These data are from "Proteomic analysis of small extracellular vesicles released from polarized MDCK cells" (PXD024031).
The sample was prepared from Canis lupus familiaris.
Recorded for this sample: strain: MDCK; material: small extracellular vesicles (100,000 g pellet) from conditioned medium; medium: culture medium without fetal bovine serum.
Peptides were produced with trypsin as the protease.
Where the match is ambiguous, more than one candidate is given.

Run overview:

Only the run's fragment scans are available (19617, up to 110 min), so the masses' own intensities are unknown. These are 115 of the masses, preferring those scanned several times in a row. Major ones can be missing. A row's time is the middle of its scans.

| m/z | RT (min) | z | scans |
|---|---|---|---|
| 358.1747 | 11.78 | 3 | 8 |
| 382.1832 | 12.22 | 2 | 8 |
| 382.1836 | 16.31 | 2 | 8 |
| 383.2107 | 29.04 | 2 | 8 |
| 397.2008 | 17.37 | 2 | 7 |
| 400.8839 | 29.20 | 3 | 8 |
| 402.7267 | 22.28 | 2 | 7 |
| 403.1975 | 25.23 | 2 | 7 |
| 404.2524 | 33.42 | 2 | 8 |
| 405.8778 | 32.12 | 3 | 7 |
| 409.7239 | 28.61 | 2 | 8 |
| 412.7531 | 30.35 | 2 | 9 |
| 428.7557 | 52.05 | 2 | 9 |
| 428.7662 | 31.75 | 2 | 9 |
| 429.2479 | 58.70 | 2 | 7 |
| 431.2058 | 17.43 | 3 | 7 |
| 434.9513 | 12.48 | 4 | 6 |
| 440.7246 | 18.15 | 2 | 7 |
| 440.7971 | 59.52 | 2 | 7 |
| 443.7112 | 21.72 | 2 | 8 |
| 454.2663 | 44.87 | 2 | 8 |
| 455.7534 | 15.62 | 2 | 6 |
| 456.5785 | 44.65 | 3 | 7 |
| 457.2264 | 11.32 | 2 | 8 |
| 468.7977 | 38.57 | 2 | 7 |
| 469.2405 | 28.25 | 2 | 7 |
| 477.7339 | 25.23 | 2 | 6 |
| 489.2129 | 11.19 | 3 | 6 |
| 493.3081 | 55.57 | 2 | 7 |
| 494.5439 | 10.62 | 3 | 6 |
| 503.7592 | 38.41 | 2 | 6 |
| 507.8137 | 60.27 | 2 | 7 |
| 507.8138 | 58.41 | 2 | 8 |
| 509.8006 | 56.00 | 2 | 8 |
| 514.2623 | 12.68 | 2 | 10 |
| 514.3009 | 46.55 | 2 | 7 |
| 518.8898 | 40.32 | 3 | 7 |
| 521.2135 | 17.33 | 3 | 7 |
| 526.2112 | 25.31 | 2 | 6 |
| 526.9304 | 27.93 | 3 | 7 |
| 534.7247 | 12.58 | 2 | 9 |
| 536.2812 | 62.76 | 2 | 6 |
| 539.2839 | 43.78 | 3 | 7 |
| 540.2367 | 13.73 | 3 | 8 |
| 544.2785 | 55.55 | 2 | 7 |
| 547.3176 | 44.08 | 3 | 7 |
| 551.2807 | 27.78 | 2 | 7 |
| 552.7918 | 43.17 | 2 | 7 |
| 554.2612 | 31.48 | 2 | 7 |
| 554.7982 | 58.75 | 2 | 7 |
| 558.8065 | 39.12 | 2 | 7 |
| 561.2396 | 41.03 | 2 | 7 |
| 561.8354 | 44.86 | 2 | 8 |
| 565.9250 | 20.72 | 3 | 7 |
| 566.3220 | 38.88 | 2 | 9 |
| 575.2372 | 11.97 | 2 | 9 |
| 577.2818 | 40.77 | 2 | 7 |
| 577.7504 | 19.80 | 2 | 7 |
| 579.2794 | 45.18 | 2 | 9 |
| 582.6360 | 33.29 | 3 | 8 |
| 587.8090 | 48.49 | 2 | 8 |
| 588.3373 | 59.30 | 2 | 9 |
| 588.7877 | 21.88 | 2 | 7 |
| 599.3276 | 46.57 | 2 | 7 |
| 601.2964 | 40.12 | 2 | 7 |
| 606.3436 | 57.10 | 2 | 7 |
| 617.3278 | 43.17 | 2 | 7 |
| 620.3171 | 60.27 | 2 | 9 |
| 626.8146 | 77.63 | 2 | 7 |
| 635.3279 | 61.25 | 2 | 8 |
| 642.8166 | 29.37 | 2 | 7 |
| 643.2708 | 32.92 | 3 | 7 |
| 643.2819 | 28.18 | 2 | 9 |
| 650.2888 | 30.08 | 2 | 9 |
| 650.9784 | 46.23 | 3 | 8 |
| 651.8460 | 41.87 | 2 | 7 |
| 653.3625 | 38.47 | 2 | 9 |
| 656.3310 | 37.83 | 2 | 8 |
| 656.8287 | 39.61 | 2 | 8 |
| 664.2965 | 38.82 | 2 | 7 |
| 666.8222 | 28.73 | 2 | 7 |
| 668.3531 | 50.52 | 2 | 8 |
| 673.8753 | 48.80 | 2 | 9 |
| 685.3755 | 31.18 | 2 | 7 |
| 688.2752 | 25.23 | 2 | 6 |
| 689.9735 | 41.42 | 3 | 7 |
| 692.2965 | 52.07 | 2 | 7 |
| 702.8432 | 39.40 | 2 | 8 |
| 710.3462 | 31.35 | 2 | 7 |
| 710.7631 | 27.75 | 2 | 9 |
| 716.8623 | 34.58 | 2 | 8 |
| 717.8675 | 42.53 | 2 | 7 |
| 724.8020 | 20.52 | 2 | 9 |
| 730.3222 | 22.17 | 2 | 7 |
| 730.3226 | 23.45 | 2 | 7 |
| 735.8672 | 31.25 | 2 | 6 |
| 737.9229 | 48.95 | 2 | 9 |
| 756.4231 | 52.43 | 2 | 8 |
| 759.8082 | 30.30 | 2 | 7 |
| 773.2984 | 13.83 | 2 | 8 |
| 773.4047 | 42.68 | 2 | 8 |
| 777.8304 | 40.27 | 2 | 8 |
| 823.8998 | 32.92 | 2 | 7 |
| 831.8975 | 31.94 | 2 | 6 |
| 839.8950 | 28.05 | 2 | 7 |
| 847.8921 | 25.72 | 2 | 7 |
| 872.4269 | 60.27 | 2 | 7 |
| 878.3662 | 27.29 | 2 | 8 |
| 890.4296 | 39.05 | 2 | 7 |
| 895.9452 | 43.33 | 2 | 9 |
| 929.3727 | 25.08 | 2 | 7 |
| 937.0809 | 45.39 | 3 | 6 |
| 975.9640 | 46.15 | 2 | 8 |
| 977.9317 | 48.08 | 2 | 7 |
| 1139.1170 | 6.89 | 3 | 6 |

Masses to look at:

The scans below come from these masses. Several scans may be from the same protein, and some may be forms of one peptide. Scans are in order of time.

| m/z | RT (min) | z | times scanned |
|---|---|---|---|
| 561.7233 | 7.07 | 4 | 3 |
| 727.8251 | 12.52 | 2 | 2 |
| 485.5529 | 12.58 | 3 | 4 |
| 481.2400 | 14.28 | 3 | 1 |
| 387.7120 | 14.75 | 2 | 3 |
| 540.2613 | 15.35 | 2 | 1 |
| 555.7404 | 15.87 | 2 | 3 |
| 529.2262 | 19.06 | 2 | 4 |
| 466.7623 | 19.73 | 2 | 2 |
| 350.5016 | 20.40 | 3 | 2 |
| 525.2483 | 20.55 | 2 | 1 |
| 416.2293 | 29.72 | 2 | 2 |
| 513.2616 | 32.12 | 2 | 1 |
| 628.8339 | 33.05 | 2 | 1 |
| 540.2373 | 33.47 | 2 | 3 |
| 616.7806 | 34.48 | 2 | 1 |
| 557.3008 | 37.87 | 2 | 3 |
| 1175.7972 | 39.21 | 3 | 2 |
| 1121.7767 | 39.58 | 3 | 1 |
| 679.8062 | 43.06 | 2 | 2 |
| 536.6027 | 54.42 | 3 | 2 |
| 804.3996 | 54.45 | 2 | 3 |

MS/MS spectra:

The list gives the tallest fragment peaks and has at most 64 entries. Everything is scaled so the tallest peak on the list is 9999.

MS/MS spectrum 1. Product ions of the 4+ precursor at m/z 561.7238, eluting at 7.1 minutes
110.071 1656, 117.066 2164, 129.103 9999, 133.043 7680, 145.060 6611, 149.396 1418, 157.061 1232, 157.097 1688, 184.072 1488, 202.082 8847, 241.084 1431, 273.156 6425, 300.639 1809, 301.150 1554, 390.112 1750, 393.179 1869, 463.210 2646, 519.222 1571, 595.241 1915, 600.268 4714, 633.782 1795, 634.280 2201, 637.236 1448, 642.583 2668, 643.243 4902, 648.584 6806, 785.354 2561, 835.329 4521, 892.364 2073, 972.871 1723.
Fragment annotation: y3 +C[+57.0215]QR at 463.210, y4 +H at 600.268, y4^2+ at 300.639, y6 +GQ at 785.354, y6^2+ at 393.179, y10^2+ at 633.782, y13^2+ +DC[+57.0215]Q at 835.329, y14^2+ +N at 892.364, y14^3+ at 595.241, y15^3+ +C[+57.0215] at 648.584, b2 +SG at 145.060, b3 +G at 202.082, b4 +V at 301.150, b3-18 at 184.072, a2 at 117.066, a4 at 273.156, internal-GV-28 at 129.103, internal-GV at 157.097, internal-C[+57.0215]ND at 390.112, H immonium at 110.071, C(cam) immonium at 133.043, y10^2+ isotope at 634.280
Proposed peptides:
1. SGGVC[+57.0215]NDC[+57.0215]QHNTEGQHC[+57.0215]QR - confident
From: Netrin-4 (NTN4, A0A8C0NCN7)

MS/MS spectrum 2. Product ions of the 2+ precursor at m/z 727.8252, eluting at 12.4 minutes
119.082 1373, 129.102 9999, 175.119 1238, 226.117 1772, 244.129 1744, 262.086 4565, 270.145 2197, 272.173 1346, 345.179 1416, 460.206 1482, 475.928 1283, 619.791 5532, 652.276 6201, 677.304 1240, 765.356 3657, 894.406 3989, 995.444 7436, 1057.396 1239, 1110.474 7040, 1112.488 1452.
Fragment annotation: y1 +R at 175.119, y5 at 652.276, y6 +I at 765.356, y7 +E at 894.406, y8 +T at 995.444, y9 +D at 1110.474, y10^2+ +K at 619.791, y11^2+ +D at 677.304, b3 +TDK at 345.179, b4 +D at 460.206, internal-DK at 244.129, internal-C[+57.0215]T at 262.086
Proposed peptides:
1. TDKDTEISC[+57.0215]TER - confident
From: Epithelial cell adhesion molecule (EPCAM, A0A8P0N5N2)

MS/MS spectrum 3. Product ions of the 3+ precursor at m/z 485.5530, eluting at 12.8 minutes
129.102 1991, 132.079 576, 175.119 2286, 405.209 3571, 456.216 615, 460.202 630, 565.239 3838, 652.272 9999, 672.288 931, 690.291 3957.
Same neutral mass as scan 2, in a different charge state and at about the same time. Recurring here: that scan's b4, y1 and y5.
Fragment annotation: y1 +R at 175.119, y3 +TE at 405.209, y4 +C[+57.0215] at 565.239, y5 +S at 652.272, b4 at 460.202, b6 +TE at 690.291, b6-18 at 672.288
Proposed peptides:
1. TDKDTEISC[+57.0215]TER - confident
From: Epithelial cell adhesion molecule (EPCAM, A0A8P0N5N2)

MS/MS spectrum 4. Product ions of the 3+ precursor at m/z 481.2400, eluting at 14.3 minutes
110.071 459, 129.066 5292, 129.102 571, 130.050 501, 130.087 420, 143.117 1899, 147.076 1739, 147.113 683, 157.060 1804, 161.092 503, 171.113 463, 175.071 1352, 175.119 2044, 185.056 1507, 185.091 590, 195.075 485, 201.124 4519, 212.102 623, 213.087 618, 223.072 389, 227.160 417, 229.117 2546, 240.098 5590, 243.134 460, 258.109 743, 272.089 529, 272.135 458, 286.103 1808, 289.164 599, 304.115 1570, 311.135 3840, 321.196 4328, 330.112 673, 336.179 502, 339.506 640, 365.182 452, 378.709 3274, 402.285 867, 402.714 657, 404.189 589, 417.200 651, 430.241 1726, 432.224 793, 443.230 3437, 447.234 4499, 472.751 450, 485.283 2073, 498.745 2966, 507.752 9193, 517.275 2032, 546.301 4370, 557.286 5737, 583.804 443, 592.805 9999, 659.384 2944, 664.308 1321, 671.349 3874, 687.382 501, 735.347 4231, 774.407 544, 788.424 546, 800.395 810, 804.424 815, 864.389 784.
Fragment annotation: y1 +R at 175.119, y3 +GG at 289.164, y5 +PV at 485.283, y6^2+ +R at 321.196, y7^2+ +D at 378.709, y8^2+ +E at 443.230, y9^2+ +E at 507.752, y10^2+ +V at 557.286, y11^2+ +A at 592.805, b2 +EQ at 258.109, y3-17 at 272.135, y9-18^2+ at 498.745, y11-18^2+ at 583.804, b2-18 at 240.098, b3-18 at 311.135, internal-AV-28 at 143.117, internal-AV at 171.113, internal-VE-28 at 201.124, internal-VE at 229.117
Proposed peptides:
1. EQAVEEDRPVGGR - confident
From: Golgi membrane protein 1 (GOLM1, A0A8P0TF74)
Probably mixed in: SSELVSANR [z=2] - b2 at 175.071, b3 at 304.115, b4 at 417.200, y4 at 447.234, y5 at 546.301, y6 at 659.384, y7 at 788.424

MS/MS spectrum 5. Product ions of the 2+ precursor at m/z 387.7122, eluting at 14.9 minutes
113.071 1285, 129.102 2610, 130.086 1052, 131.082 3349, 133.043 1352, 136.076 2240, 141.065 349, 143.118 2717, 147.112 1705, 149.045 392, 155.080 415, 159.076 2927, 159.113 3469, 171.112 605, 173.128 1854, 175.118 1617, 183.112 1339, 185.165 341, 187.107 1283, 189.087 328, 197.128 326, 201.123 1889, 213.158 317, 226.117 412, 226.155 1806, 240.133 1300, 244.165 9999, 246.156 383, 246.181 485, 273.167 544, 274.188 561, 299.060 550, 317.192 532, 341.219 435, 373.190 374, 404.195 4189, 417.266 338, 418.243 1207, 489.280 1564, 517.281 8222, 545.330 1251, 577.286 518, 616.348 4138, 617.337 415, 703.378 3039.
Fragment annotation: y1 +K at 147.112, y2 +P at 244.165, y3 +C[+57.0215] at 404.195, y4 +L at 517.281, y5 +V at 616.348, y6 +S at 703.378, b2 +AS at 159.076, y1-18 at 129.102, y1-17 at 130.086, y2-18 at 226.155, b2-18 at 141.065, b3-18 at 240.133, a2 at 131.082, internal-SV-28 at 159.113, internal-VL-28 at 185.165, internal-SV at 187.107, internal-VL at 213.158, internal-VLC[+57.0215] at 373.190, C(cam) immonium at 133.043
Proposed peptides:
1. ASVLC[+57.0215]PK - confident
From: Choline transporter-like protein (A0A8C0QLU7)

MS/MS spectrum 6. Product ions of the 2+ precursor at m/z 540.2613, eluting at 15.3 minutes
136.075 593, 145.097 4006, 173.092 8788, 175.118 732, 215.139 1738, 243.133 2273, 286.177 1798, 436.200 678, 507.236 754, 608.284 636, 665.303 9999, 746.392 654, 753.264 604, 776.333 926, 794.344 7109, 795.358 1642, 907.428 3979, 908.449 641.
Fragment annotation: y1 +R at 175.118, y3 +TC[+57.0215] at 436.200, y4 +A at 507.236, y5 +T at 608.284, y6 +G at 665.303, y7 +E at 794.344, y8 +L at 907.428, b2 +TA at 173.092, b3 +L at 286.177, y7-18 at 776.333, a2 at 145.097, internal-LE-28 at 215.139, internal-LE at 243.133
Proposed peptides:
1. TALEGTATC[+57.0215]R - confident
From: Heme-binding protein 1 (GPRC5D, A0A8I3PNM0)

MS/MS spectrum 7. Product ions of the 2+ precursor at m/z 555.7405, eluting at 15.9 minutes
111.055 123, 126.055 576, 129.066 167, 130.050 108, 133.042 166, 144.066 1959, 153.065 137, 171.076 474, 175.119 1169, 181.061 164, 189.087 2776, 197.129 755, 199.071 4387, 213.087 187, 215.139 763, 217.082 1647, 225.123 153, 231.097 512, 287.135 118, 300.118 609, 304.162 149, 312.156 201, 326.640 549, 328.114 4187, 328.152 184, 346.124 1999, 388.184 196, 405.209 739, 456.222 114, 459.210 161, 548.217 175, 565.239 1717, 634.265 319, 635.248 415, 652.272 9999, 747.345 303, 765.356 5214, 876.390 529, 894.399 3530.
Against scan 2, the neutral mass is about 344.17 Da lighter. Shared peaks include scan 2's y1, y5, y6 and y7.
Fragment annotation: y1 +R at 175.119, y2 +E at 304.162, y3 +T at 405.209, y4 +C[+57.0215] at 565.239, y5 +S at 652.272, y5^2+ at 326.640, y6 +I at 765.356, y7 +E at 894.399, b2 +DT at 217.082, b3 +E at 346.124, b4 +I at 459.210, y2-17 at 287.135, y3-17 at 388.184, y4-17 at 548.217, y5-18 at 634.265, y5-17 at 635.248, y6-18 at 747.345, y7-18 at 876.390, b2-18 at 199.071, b3-18 at 328.114, a2 at 189.087, internal-TE-18 at 213.087, internal-TE at 231.097, C(cam) immonium at 133.042
Proposed peptides:
1. DTEISC[+57.0215]TER - confident
From: Epithelial cell adhesion molecule (EPCAM, A0A8P0N5N2)

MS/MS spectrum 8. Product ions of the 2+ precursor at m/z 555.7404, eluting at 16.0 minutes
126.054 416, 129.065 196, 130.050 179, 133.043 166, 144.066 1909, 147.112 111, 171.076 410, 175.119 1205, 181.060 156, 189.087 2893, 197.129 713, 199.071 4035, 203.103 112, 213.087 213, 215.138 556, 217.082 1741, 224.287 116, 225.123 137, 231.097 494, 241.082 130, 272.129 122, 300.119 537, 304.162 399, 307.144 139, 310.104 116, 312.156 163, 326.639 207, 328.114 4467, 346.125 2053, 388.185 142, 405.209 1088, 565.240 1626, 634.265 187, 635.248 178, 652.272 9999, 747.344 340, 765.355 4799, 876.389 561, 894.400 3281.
The same precursor as scan 7 and at about the same time. The peaks in common include that scan's y1, y2, y3, y4, y5, y5^2+, y6 and y7.
Fragment annotation: y1 +R at 175.119, y2 +E at 304.162, y3 +T at 405.209, y4 +C[+57.0215] at 565.240, y5 +S at 652.272, y5^2+ at 326.639, y6 +I at 765.355, y7 +E at 894.400, b2 +DT at 217.082, b3 +E at 346.125, y3-17 at 388.185, y5-18 at 634.265, y5-17 at 635.248, y6-18 at 747.344, y7-18 at 876.389, b2-18 at 199.071, b3-18 at 328.114, a2 at 189.087, internal-TE-28 at 203.103, internal-TE-18 at 213.087, internal-TE at 231.097, C(cam) immonium at 133.043
Proposed peptides:
1. DTEISC[+57.0215]TER - confident
From: Epithelial cell adhesion molecule (EPCAM, A0A8P0N5N2)

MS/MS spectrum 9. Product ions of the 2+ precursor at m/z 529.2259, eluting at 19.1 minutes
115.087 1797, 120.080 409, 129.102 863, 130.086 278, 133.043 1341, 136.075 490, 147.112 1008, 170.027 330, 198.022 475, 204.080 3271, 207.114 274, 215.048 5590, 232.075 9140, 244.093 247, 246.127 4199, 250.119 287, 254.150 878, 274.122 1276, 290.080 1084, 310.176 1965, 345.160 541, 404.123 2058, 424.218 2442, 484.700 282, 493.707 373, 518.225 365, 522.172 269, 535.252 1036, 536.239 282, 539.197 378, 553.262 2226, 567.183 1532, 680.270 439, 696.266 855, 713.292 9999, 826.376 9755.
Fragment annotation: y1 +K at 147.112, y2 +Y at 310.176, y3 +N at 424.218, y4 +E at 553.262, y5 +C[+57.0215] at 713.292, y6 +I at 826.376, y7^2+ +C[+57.0215] at 493.707, b2 +AC[+57.0215] at 232.075, b3 +I at 345.160, y1-18 at 129.102, y1-17 at 130.086, y4-18 at 535.252, y4-17 at 536.239, y5-17 at 696.266, y7-18^2+ at 484.700, a2 at 204.080, internal-EN at 244.093, internal-C[+57.0215]I-28 at 246.127, internal-C[+57.0215]I at 274.122, internal-C[+57.0215]E at 290.080, internal-C[+57.0215]EN at 404.123, internal-C[+57.0215]ENY at 567.183, C(cam) immonium at 133.043, Y immonium at 136.075
Proposed peptides:
1. AC[+57.0215]IC[+57.0215]ENYK - confident
From: Epithelial cell adhesion molecule (EPCAM, A0A8P0N5N2)

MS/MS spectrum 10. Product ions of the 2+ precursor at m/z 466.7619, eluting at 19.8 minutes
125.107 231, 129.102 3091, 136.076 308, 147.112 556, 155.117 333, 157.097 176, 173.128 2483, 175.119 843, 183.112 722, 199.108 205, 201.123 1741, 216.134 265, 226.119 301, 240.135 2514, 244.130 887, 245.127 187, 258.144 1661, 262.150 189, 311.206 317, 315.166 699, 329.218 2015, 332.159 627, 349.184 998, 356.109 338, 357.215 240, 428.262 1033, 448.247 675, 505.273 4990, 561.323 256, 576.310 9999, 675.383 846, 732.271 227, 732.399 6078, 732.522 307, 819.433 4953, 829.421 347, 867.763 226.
Fragment annotation: y1 +R at 175.119, y2 +S at 262.150, y3 +S at 349.184, y4 +V at 448.247, y5 +G at 505.273, y6 +A at 576.310, y7 +V at 675.383, y8 +G at 732.399, y9 +S at 819.433, b2 +LS at 201.123, b3 +G at 258.144, b4 +V at 357.215, y2-17 at 245.127, y3-17 at 332.159, b2-18 at 183.112, b3-18 at 240.135, a2 at 173.128, a4 at 329.218, internal-GV-28 at 129.102, internal-GV at 157.097, internal-SGV-18 at 226.119, internal-SGV at 244.130, internal-SGVA at 315.166
Proposed peptides:
1. LSGVAGVSSR - confident
From: Netrin-4 (NTN4, A0A8C0NCN7)

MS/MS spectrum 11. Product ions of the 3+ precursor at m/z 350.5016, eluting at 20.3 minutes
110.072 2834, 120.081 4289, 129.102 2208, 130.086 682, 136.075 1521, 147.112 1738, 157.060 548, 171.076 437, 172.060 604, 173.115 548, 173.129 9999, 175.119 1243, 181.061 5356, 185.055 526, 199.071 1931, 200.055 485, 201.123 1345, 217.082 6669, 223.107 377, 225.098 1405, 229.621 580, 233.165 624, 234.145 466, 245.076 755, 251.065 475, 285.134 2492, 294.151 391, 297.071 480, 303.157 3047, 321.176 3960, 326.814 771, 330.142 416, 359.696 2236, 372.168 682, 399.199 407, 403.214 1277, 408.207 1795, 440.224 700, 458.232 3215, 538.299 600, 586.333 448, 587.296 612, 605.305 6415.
Fragment annotation: y1 +K at 147.112, y2 +S at 234.145, y3 +S at 321.176, y4 +H at 458.232, y4^2+ at 229.621, y5 +F at 605.305, y5^2+ at 303.157, y6^2+ +L at 359.696, y7^2+ +S at 403.214, b2 +DE at 245.076, y1-18 at 129.102, y1-17 at 130.086, y4-18 at 440.224, y5-18 at 587.296, y5-18^2+ at 294.151, a2 at 217.082, internal-SL-28 at 173.129, internal-SL at 201.123, internal-HS at 225.098, internal-FH at 285.134, internal-FHS at 372.168, H immonium at 110.072, F immonium at 120.081
Proposed peptides:
1. DESLFHSSK - confident
From: Epithelial cell adhesion molecule (EPCAM, A0A8P0N5N2)

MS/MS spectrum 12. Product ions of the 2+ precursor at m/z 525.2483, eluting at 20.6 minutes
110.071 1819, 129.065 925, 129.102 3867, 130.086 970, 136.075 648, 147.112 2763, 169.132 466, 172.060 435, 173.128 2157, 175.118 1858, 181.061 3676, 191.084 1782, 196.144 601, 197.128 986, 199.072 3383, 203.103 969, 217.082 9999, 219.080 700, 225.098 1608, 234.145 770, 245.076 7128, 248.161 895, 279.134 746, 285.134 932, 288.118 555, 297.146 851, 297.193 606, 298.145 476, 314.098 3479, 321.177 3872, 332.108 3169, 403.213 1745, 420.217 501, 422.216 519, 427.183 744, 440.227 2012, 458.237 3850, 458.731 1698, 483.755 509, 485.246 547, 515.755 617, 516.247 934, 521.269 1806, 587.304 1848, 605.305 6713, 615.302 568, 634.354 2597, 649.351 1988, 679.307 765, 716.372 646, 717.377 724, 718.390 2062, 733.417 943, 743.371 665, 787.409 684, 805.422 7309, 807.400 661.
Same neutral mass as scan 11, in a different charge state and at about the same time. Recurring here: scan 11's b2, y1, y2, y3, y4, y5 and y7^2+.
Fragment annotation: y1 +K at 147.112, y2 +S at 234.145, y3 +S at 321.177, y4 +H at 458.237, y5 +F at 605.305, y6 +L at 718.390, y7 +S at 805.422, y7^2+ at 403.213, b2 +DE at 245.076, b3 +S at 332.108, y1-18 at 129.102, y1-17 at 130.086, y4-18 at 440.227, y7-18 at 787.409, y8-18^2+ at 458.731, b3-18 at 314.098, b4-18 at 427.183, a2 at 217.082, precursor-18^2+ at 516.247, internal-HS at 225.098, internal-FH at 285.134, H immonium at 110.071
Proposed peptides:
1. DESLFHSSK - confident
From: Epithelial cell adhesion molecule (EPCAM, A0A8P0N5N2)

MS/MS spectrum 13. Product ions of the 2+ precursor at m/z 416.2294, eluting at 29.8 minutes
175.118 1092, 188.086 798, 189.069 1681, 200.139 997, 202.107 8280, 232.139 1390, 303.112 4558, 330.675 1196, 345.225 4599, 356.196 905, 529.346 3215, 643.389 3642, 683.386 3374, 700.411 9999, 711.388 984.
Fragment annotation: y1 +R at 175.118, y2 +G at 232.139, y3 +L at 345.225, y5 +LA at 529.346, y6 +N at 643.389, y7 +G at 700.411, b2 +MG at 189.069, b3 +N at 303.112, y7-17 at 683.386, internal-GNLA at 356.196
Proposed peptides:
1. MGNLALGR - confident
From: Netrin-4 (NTN4, A0A8C0NCN7)

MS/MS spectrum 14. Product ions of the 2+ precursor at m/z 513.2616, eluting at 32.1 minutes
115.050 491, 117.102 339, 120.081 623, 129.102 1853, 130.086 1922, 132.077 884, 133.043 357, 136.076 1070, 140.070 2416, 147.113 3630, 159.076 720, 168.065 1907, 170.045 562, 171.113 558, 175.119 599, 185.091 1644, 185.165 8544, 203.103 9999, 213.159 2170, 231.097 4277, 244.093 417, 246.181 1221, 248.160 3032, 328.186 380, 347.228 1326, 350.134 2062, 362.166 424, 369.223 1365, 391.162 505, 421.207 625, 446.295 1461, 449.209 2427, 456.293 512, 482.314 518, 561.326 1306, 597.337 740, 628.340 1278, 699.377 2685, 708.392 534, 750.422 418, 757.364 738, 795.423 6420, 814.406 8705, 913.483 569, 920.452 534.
Fragment annotation: y1 +K at 147.113, y2 +T at 248.160, y3 +V at 347.228, y4 +V at 446.295, y5 +D at 561.326, y6 +F at 708.392, y7 +S at 795.423, b2 +TE at 231.097, y1-18 at 129.102, y1-17 at 130.086, a2 at 203.103, internal-SFD at 350.134, F immonium at 120.081
Proposed peptides:
1. TESFDVVTK - confident
From: Claudin domain-containing protein 1 (CLDND1, A0A8I3S203)
Probably mixed in: LVDADGPLAR [z=2] - y1 at 175.119, b2 at 213.159, b3 at 328.186, y4 at 456.293, y6 at 628.340, y7 at 699.377, y8 at 814.406

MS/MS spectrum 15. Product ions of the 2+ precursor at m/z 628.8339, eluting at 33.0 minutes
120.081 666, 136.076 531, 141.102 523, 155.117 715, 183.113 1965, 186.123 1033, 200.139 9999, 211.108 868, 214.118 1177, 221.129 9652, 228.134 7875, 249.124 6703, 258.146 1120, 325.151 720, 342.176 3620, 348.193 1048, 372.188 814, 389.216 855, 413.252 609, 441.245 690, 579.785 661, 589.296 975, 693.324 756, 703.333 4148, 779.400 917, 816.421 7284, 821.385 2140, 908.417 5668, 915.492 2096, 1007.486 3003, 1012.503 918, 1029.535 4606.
Fragment annotation: y3 +NQK at 389.216, y5 +AE at 589.296, y6 +N at 703.333, y7 +L at 816.421, y8 +V at 915.492, y9 +N at 1029.535, b2 +NL at 228.134, b3 +N at 342.176, b4 +V at 441.245, y2-17 at 258.146, y3-17 at 372.188, y9-17 at 1012.503, b2-17 at 211.108, b3-17 at 325.151, a2 at 200.139, a4 at 413.252, internal-NV-28 at 186.123, internal-NV at 214.118
Proposed peptides:
1. NLNVLNAENQK - confident
From: Golgi membrane protein 1 (GOLM1, A0A8P0TF74)
Probably mixed in: TFVSGAC[+57.0215]DASIK [z=2] - b2 at 249.124, b3 at 348.193, y6 at 693.324, y8 at 821.385, y9 at 908.417, y10 at 1007.486

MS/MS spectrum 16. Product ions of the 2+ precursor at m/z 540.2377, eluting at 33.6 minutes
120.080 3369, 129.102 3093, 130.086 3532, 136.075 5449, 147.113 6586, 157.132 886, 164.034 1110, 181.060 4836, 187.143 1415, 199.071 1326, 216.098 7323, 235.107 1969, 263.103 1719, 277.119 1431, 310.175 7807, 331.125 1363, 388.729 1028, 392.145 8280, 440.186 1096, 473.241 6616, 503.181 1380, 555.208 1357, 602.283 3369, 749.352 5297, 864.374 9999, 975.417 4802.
Fragment annotation: y1 +K at 147.113, y2 +Y at 310.175, y3 +Y at 473.241, y4 +E at 602.283, y5 +F at 749.352, y6 +D at 864.374, b2 +SQ at 216.098, b3 +D at 331.125, y1-18 at 129.102, y1-17 at 130.086, y7-17 at 975.417, b2-17 at 199.071, internal-DF-28 at 235.107, internal-DF at 263.103, internal-FE at 277.119, internal-DFE at 392.145, internal-DFEY at 555.208, F immonium at 120.080, Y immonium at 136.075
Proposed peptides:
1. SQDFEYYK - confident
From: Choline transporter-like protein 2 (SLC44A2, A0A8P0PBM1)

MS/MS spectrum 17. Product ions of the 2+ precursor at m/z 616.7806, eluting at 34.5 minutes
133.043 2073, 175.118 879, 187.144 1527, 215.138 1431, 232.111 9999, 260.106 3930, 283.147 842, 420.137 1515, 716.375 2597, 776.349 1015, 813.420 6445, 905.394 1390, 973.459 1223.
Fragment annotation: y6 at 716.375, y7 +P at 813.420, y8 +C[+57.0215] at 973.459, b2 +C[+57.0215]V at 260.106, b3 +C[+57.0215] at 420.137, a1 at 133.043, a2 at 232.111
Proposed peptides:
1. C[+57.0215]VC[+57.0215]PPQWTGK - fairly confident
From: Delta-like protein (JAG1, A0A8C0NXU1)

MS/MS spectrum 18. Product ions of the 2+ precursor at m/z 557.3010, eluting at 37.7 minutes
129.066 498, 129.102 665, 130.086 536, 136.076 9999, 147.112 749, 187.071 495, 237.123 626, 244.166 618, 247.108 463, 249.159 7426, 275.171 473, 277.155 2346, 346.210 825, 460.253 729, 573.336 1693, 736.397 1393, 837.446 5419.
Fragment annotation: y1 +K at 147.112, y2 +Q at 275.171, y3 +A at 346.210, y4 +N at 460.253, y5 +L at 573.336, y6 +Y at 736.397, y7 +T at 837.446, b2 +YL at 277.155, y1-18 at 129.102, y1-17 at 130.086, a2 at 249.159, Y immonium at 136.076
Proposed peptides:
1. YLTYLNAQK - confident
From: Choline transporter-like protein 2 (SLC44A2, A0A8P0PBM1)

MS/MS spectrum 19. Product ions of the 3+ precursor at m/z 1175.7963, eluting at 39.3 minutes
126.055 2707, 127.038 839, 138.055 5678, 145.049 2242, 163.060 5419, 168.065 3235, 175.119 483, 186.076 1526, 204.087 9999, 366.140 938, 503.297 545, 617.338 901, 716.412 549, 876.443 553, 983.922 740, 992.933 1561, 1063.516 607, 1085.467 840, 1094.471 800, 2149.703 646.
Fragment annotation: y1 +R at 175.119, y5 at 503.297, y6 +N at 617.338, y7 +V at 716.412, y8 +C[+57.0215] at 876.443, HexNAc fragment at 138.055, HexNAc-2H2O at 168.065, HexNAc-H2O at 186.076, HexNAc at 204.087, HexHexNAc at 366.140, Y0^2+ at 992.933, Y1^2+ at 1094.471
Proposed peptides:
1. QC[+57.0215]N[+1540.5285]GTTTC[+57.0215]WC[+57.0215]VNTAGVR - fairly confident
From: Epithelial cell adhesion molecule (EPCAM, A0A8P0N5N2)

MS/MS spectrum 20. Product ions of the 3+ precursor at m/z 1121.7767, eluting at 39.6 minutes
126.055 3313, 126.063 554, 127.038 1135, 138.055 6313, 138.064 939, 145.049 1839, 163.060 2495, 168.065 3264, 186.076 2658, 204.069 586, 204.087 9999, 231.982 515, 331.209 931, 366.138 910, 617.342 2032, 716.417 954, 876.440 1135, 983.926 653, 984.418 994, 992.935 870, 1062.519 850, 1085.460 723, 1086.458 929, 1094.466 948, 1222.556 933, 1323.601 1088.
Fragment annotation: y3 +GVR at 331.209, y6 +NTA at 617.342, y7 +V at 716.417, y8 +C[+57.0215] at 876.440, y9 +W at 1062.519, y10 +C[+57.0215] at 1222.556, y11 +T at 1323.601, HexNAc fragment at 138.055, HexNAc-2H2O at 168.065, HexNAc-H2O at 186.076, HexNAc at 204.087, HexHexNAc at 366.138, Y0^2+ at 992.935, Y1^2+ at 1094.466
Proposed peptides:
1. QC[+57.0215]N[+1378.4757]GTTTC[+57.0215]WC[+57.0215]VNTAGVR - fairly confident
From: Epithelial cell adhesion molecule (EPCAM, A0A8P0N5N2)

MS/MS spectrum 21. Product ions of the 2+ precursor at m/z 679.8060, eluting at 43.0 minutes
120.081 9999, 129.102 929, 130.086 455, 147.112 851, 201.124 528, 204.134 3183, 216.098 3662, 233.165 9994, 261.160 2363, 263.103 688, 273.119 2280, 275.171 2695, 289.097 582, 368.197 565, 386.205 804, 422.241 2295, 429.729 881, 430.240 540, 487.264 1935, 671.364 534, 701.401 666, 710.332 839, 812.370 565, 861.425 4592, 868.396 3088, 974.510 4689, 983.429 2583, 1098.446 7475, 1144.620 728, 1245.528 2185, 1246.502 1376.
Fragment annotation: y1 +K at 147.112, y2 +G at 204.134, y3 +A at 275.171, y4 +F at 422.241, y6 +C[+57.0215]Q at 710.332, y8 +GT at 868.396, y9 +D at 983.429, y10 +D at 1098.446, y11 +F at 1245.528, b2 +IF at 261.160, y1-18 at 129.102, y1-17 at 130.086, a2 at 233.165, internal-FD at 263.103, internal-C[+57.0215]Q at 289.097, F immonium at 120.081
Proposed peptides:
1. IFDDGTC[+57.0215]QFAGK - confident
From: Choline transporter-like protein 2 (SLC44A2, A0A8P0PBM1)
Probably mixed in: NTGIIC[+57.0215]TIGPASR [z=2] - b2 at 216.098, b3 at 273.119, b4 at 386.205, y4 at 430.240, y5 at 487.264, y8 at 861.425, y9 at 974.510, y11 at 1144.620

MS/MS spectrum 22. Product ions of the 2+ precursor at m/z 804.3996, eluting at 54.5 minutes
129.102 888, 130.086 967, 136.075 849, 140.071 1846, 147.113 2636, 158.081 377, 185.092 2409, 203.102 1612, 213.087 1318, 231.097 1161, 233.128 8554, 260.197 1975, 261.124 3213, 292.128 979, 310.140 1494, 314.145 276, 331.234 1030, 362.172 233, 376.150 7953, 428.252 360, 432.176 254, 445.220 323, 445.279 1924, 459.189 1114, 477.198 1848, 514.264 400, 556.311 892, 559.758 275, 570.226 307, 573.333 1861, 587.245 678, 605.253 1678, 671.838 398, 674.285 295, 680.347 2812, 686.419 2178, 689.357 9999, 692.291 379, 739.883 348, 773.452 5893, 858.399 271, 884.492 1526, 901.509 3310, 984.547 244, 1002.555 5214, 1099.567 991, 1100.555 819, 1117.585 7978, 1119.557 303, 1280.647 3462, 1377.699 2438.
Fragment annotation: y1 +K at 147.113, y2 +L at 260.197, y3 +A at 331.234, y4 +N at 445.279, y5 +Q at 573.333, y6 +L at 686.419, y7 +S at 773.452, y8 +Q at 901.509, y9 +T at 1002.555, y10 +D at 1117.585, y11 +Y at 1280.647, y12 +P at 1377.699, y12^2+ at 689.357, y13^2+ +T at 739.883, b2 +ET at 231.097, y1-18 at 129.102, y1-17 at 130.086, y4-17 at 428.252, y5-17 at 556.311, y9-18 at 984.547, y10-18 at 1099.567, y10-17 at 1100.555, y12-18^2+ at 680.347, b2-18 at 213.087, b3-18 at 310.140, a2 at 203.102, internal-PY-28 at 233.128, internal-PY at 261.124, internal-QNA at 314.145, internal-TPY at 362.172, internal-PYD at 376.150, internal-TPYD at 477.198, internal-PYDTQ at 605.253, internal-PYDTQS at 692.291, Y immonium at 136.075
Proposed peptides:
1. ETPYDTQSLQNALK - confident
From: Epithelial cell adhesion molecule (EPCAM, A0A8P0N5N2)

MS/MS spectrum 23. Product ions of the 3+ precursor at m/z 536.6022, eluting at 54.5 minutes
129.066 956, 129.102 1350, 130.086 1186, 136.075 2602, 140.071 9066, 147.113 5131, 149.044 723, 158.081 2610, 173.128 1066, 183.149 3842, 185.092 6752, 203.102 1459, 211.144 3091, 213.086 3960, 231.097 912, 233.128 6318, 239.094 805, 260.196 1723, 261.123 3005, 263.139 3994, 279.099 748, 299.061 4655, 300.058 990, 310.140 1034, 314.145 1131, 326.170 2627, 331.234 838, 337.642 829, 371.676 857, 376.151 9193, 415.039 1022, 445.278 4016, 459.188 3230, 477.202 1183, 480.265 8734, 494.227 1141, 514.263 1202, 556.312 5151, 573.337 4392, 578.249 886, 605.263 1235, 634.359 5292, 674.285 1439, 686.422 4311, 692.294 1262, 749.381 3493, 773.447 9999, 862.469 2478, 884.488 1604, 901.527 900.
Same neutral mass as scan 22, at another charge and at about the same time. The peaks in common include scan 22's y1, y2, y3, y4, y5, y6, y7 and y8.
Fragment annotation: y1 +K at 147.113, y2 +L at 260.196, y3 +A at 331.234, y4 +N at 445.278, y5 +Q at 573.337, y6 +L at 686.422, y7 +S at 773.447, y8 +Q at 901.527, b2 +ET at 231.097, y1-18 at 129.102, y1-17 at 130.086, y5-17 at 556.312, y8-17 at 884.488, b2-18 at 213.086, b3-18 at 310.140, a2 at 203.102, internal-QNA at 314.145, internal-PYD at 376.151, internal-TPYD at 477.202, internal-PYDTQS at 692.294, Y immonium at 136.075
Proposed peptides:
1. ETPYDTQSLQNALK - confident
From: Epithelial cell adhesion molecule (EPCAM, A0A8P0N5N2)

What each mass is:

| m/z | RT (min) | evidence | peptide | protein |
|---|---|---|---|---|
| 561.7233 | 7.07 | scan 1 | SGGVC[+57.0215]NDC[+57.0215]QHNTEGQHC[+57.0215]QR | NTN4 |
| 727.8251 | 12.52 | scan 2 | TDKDTEISC[+57.0215]TER | EPCAM |
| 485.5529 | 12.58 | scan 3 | TDKDTEISC[+57.0215]TER | EPCAM |
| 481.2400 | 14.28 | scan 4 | EQAVEEDRPVGGR | GOLM1 |
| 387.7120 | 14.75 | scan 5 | ASVLC[+57.0215]PK | Choline transporter-like protein (A0A8C0QLU7) |
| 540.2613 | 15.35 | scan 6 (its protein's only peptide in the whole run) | TALEGTATC[+57.0215]R | GPRC5D (rests on one peptide) |
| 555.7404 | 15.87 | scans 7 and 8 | DTEISC[+57.0215]TER | EPCAM |
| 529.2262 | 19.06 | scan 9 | AC[+57.0215]IC[+57.0215]ENYK | EPCAM |
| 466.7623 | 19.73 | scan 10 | LSGVAGVSSR | NTN4 |
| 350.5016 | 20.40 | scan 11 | DESLFHSSK | EPCAM |
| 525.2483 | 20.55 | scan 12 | DESLFHSSK | EPCAM |
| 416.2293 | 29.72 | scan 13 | MGNLALGR | NTN4 |
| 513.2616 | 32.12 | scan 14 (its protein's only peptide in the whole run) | TESFDVVTK | CLDND1 (rests on one peptide) |
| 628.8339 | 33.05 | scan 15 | NLNVLNAENQK | GOLM1 |
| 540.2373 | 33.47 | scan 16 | SQDFEYYK | SLC44A2 |
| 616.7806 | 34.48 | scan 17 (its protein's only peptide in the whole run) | C[+57.0215]VC[+57.0215]PPQWTGK | JAG1 (rests on one peptide) |
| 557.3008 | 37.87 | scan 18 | YLTYLNAQK | SLC44A2 |
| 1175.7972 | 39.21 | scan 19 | QC[+57.0215]N[+1540.5285]GTTTC[+57.0215]WC[+57.0215]VNTAGVR | EPCAM |
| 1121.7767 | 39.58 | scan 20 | QC[+57.0215]N[+1378.4757]GTTTC[+57.0215]WC[+57.0215]VNTAGVR | EPCAM |
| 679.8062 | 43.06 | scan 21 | IFDDGTC[+57.0215]QFAGK | SLC44A2 |
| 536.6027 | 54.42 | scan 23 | ETPYDTQSLQNALK | EPCAM |
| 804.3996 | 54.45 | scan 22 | ETPYDTQSLQNALK | EPCAM |

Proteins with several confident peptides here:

- Scans 1, 10 and 13: 3 peptides of Netrin-4 (NTN4, A0A8C0NCN7). These scans cover residues 49-58, 67-74 and 384-402 of its 678 residues.
- Scans 2, 3, 7, 8, 9, 11, 12, 19, 20, 22 and 23: 6 peptides of Epithelial cell adhesion molecule (EPCAM, A0A8P0N5N2). These scans cover residues 15-22, 98-114, 116-127, 143-156 and 211-219 of its 303 residues.
- Scans 4 and 15: 2 peptides of Golgi membrane protein 1 (GOLM1, A0A8P0TF74). These scans cover residues 296-308 and 395-405 of its 422 residues.
- Scans 16, 18 and 21: 3 peptides of Choline transporter-like protein 2 (SLC44A2, A0A8P0PBM1). These scans cover residues 244-260 and 519-530 of its 830 residues.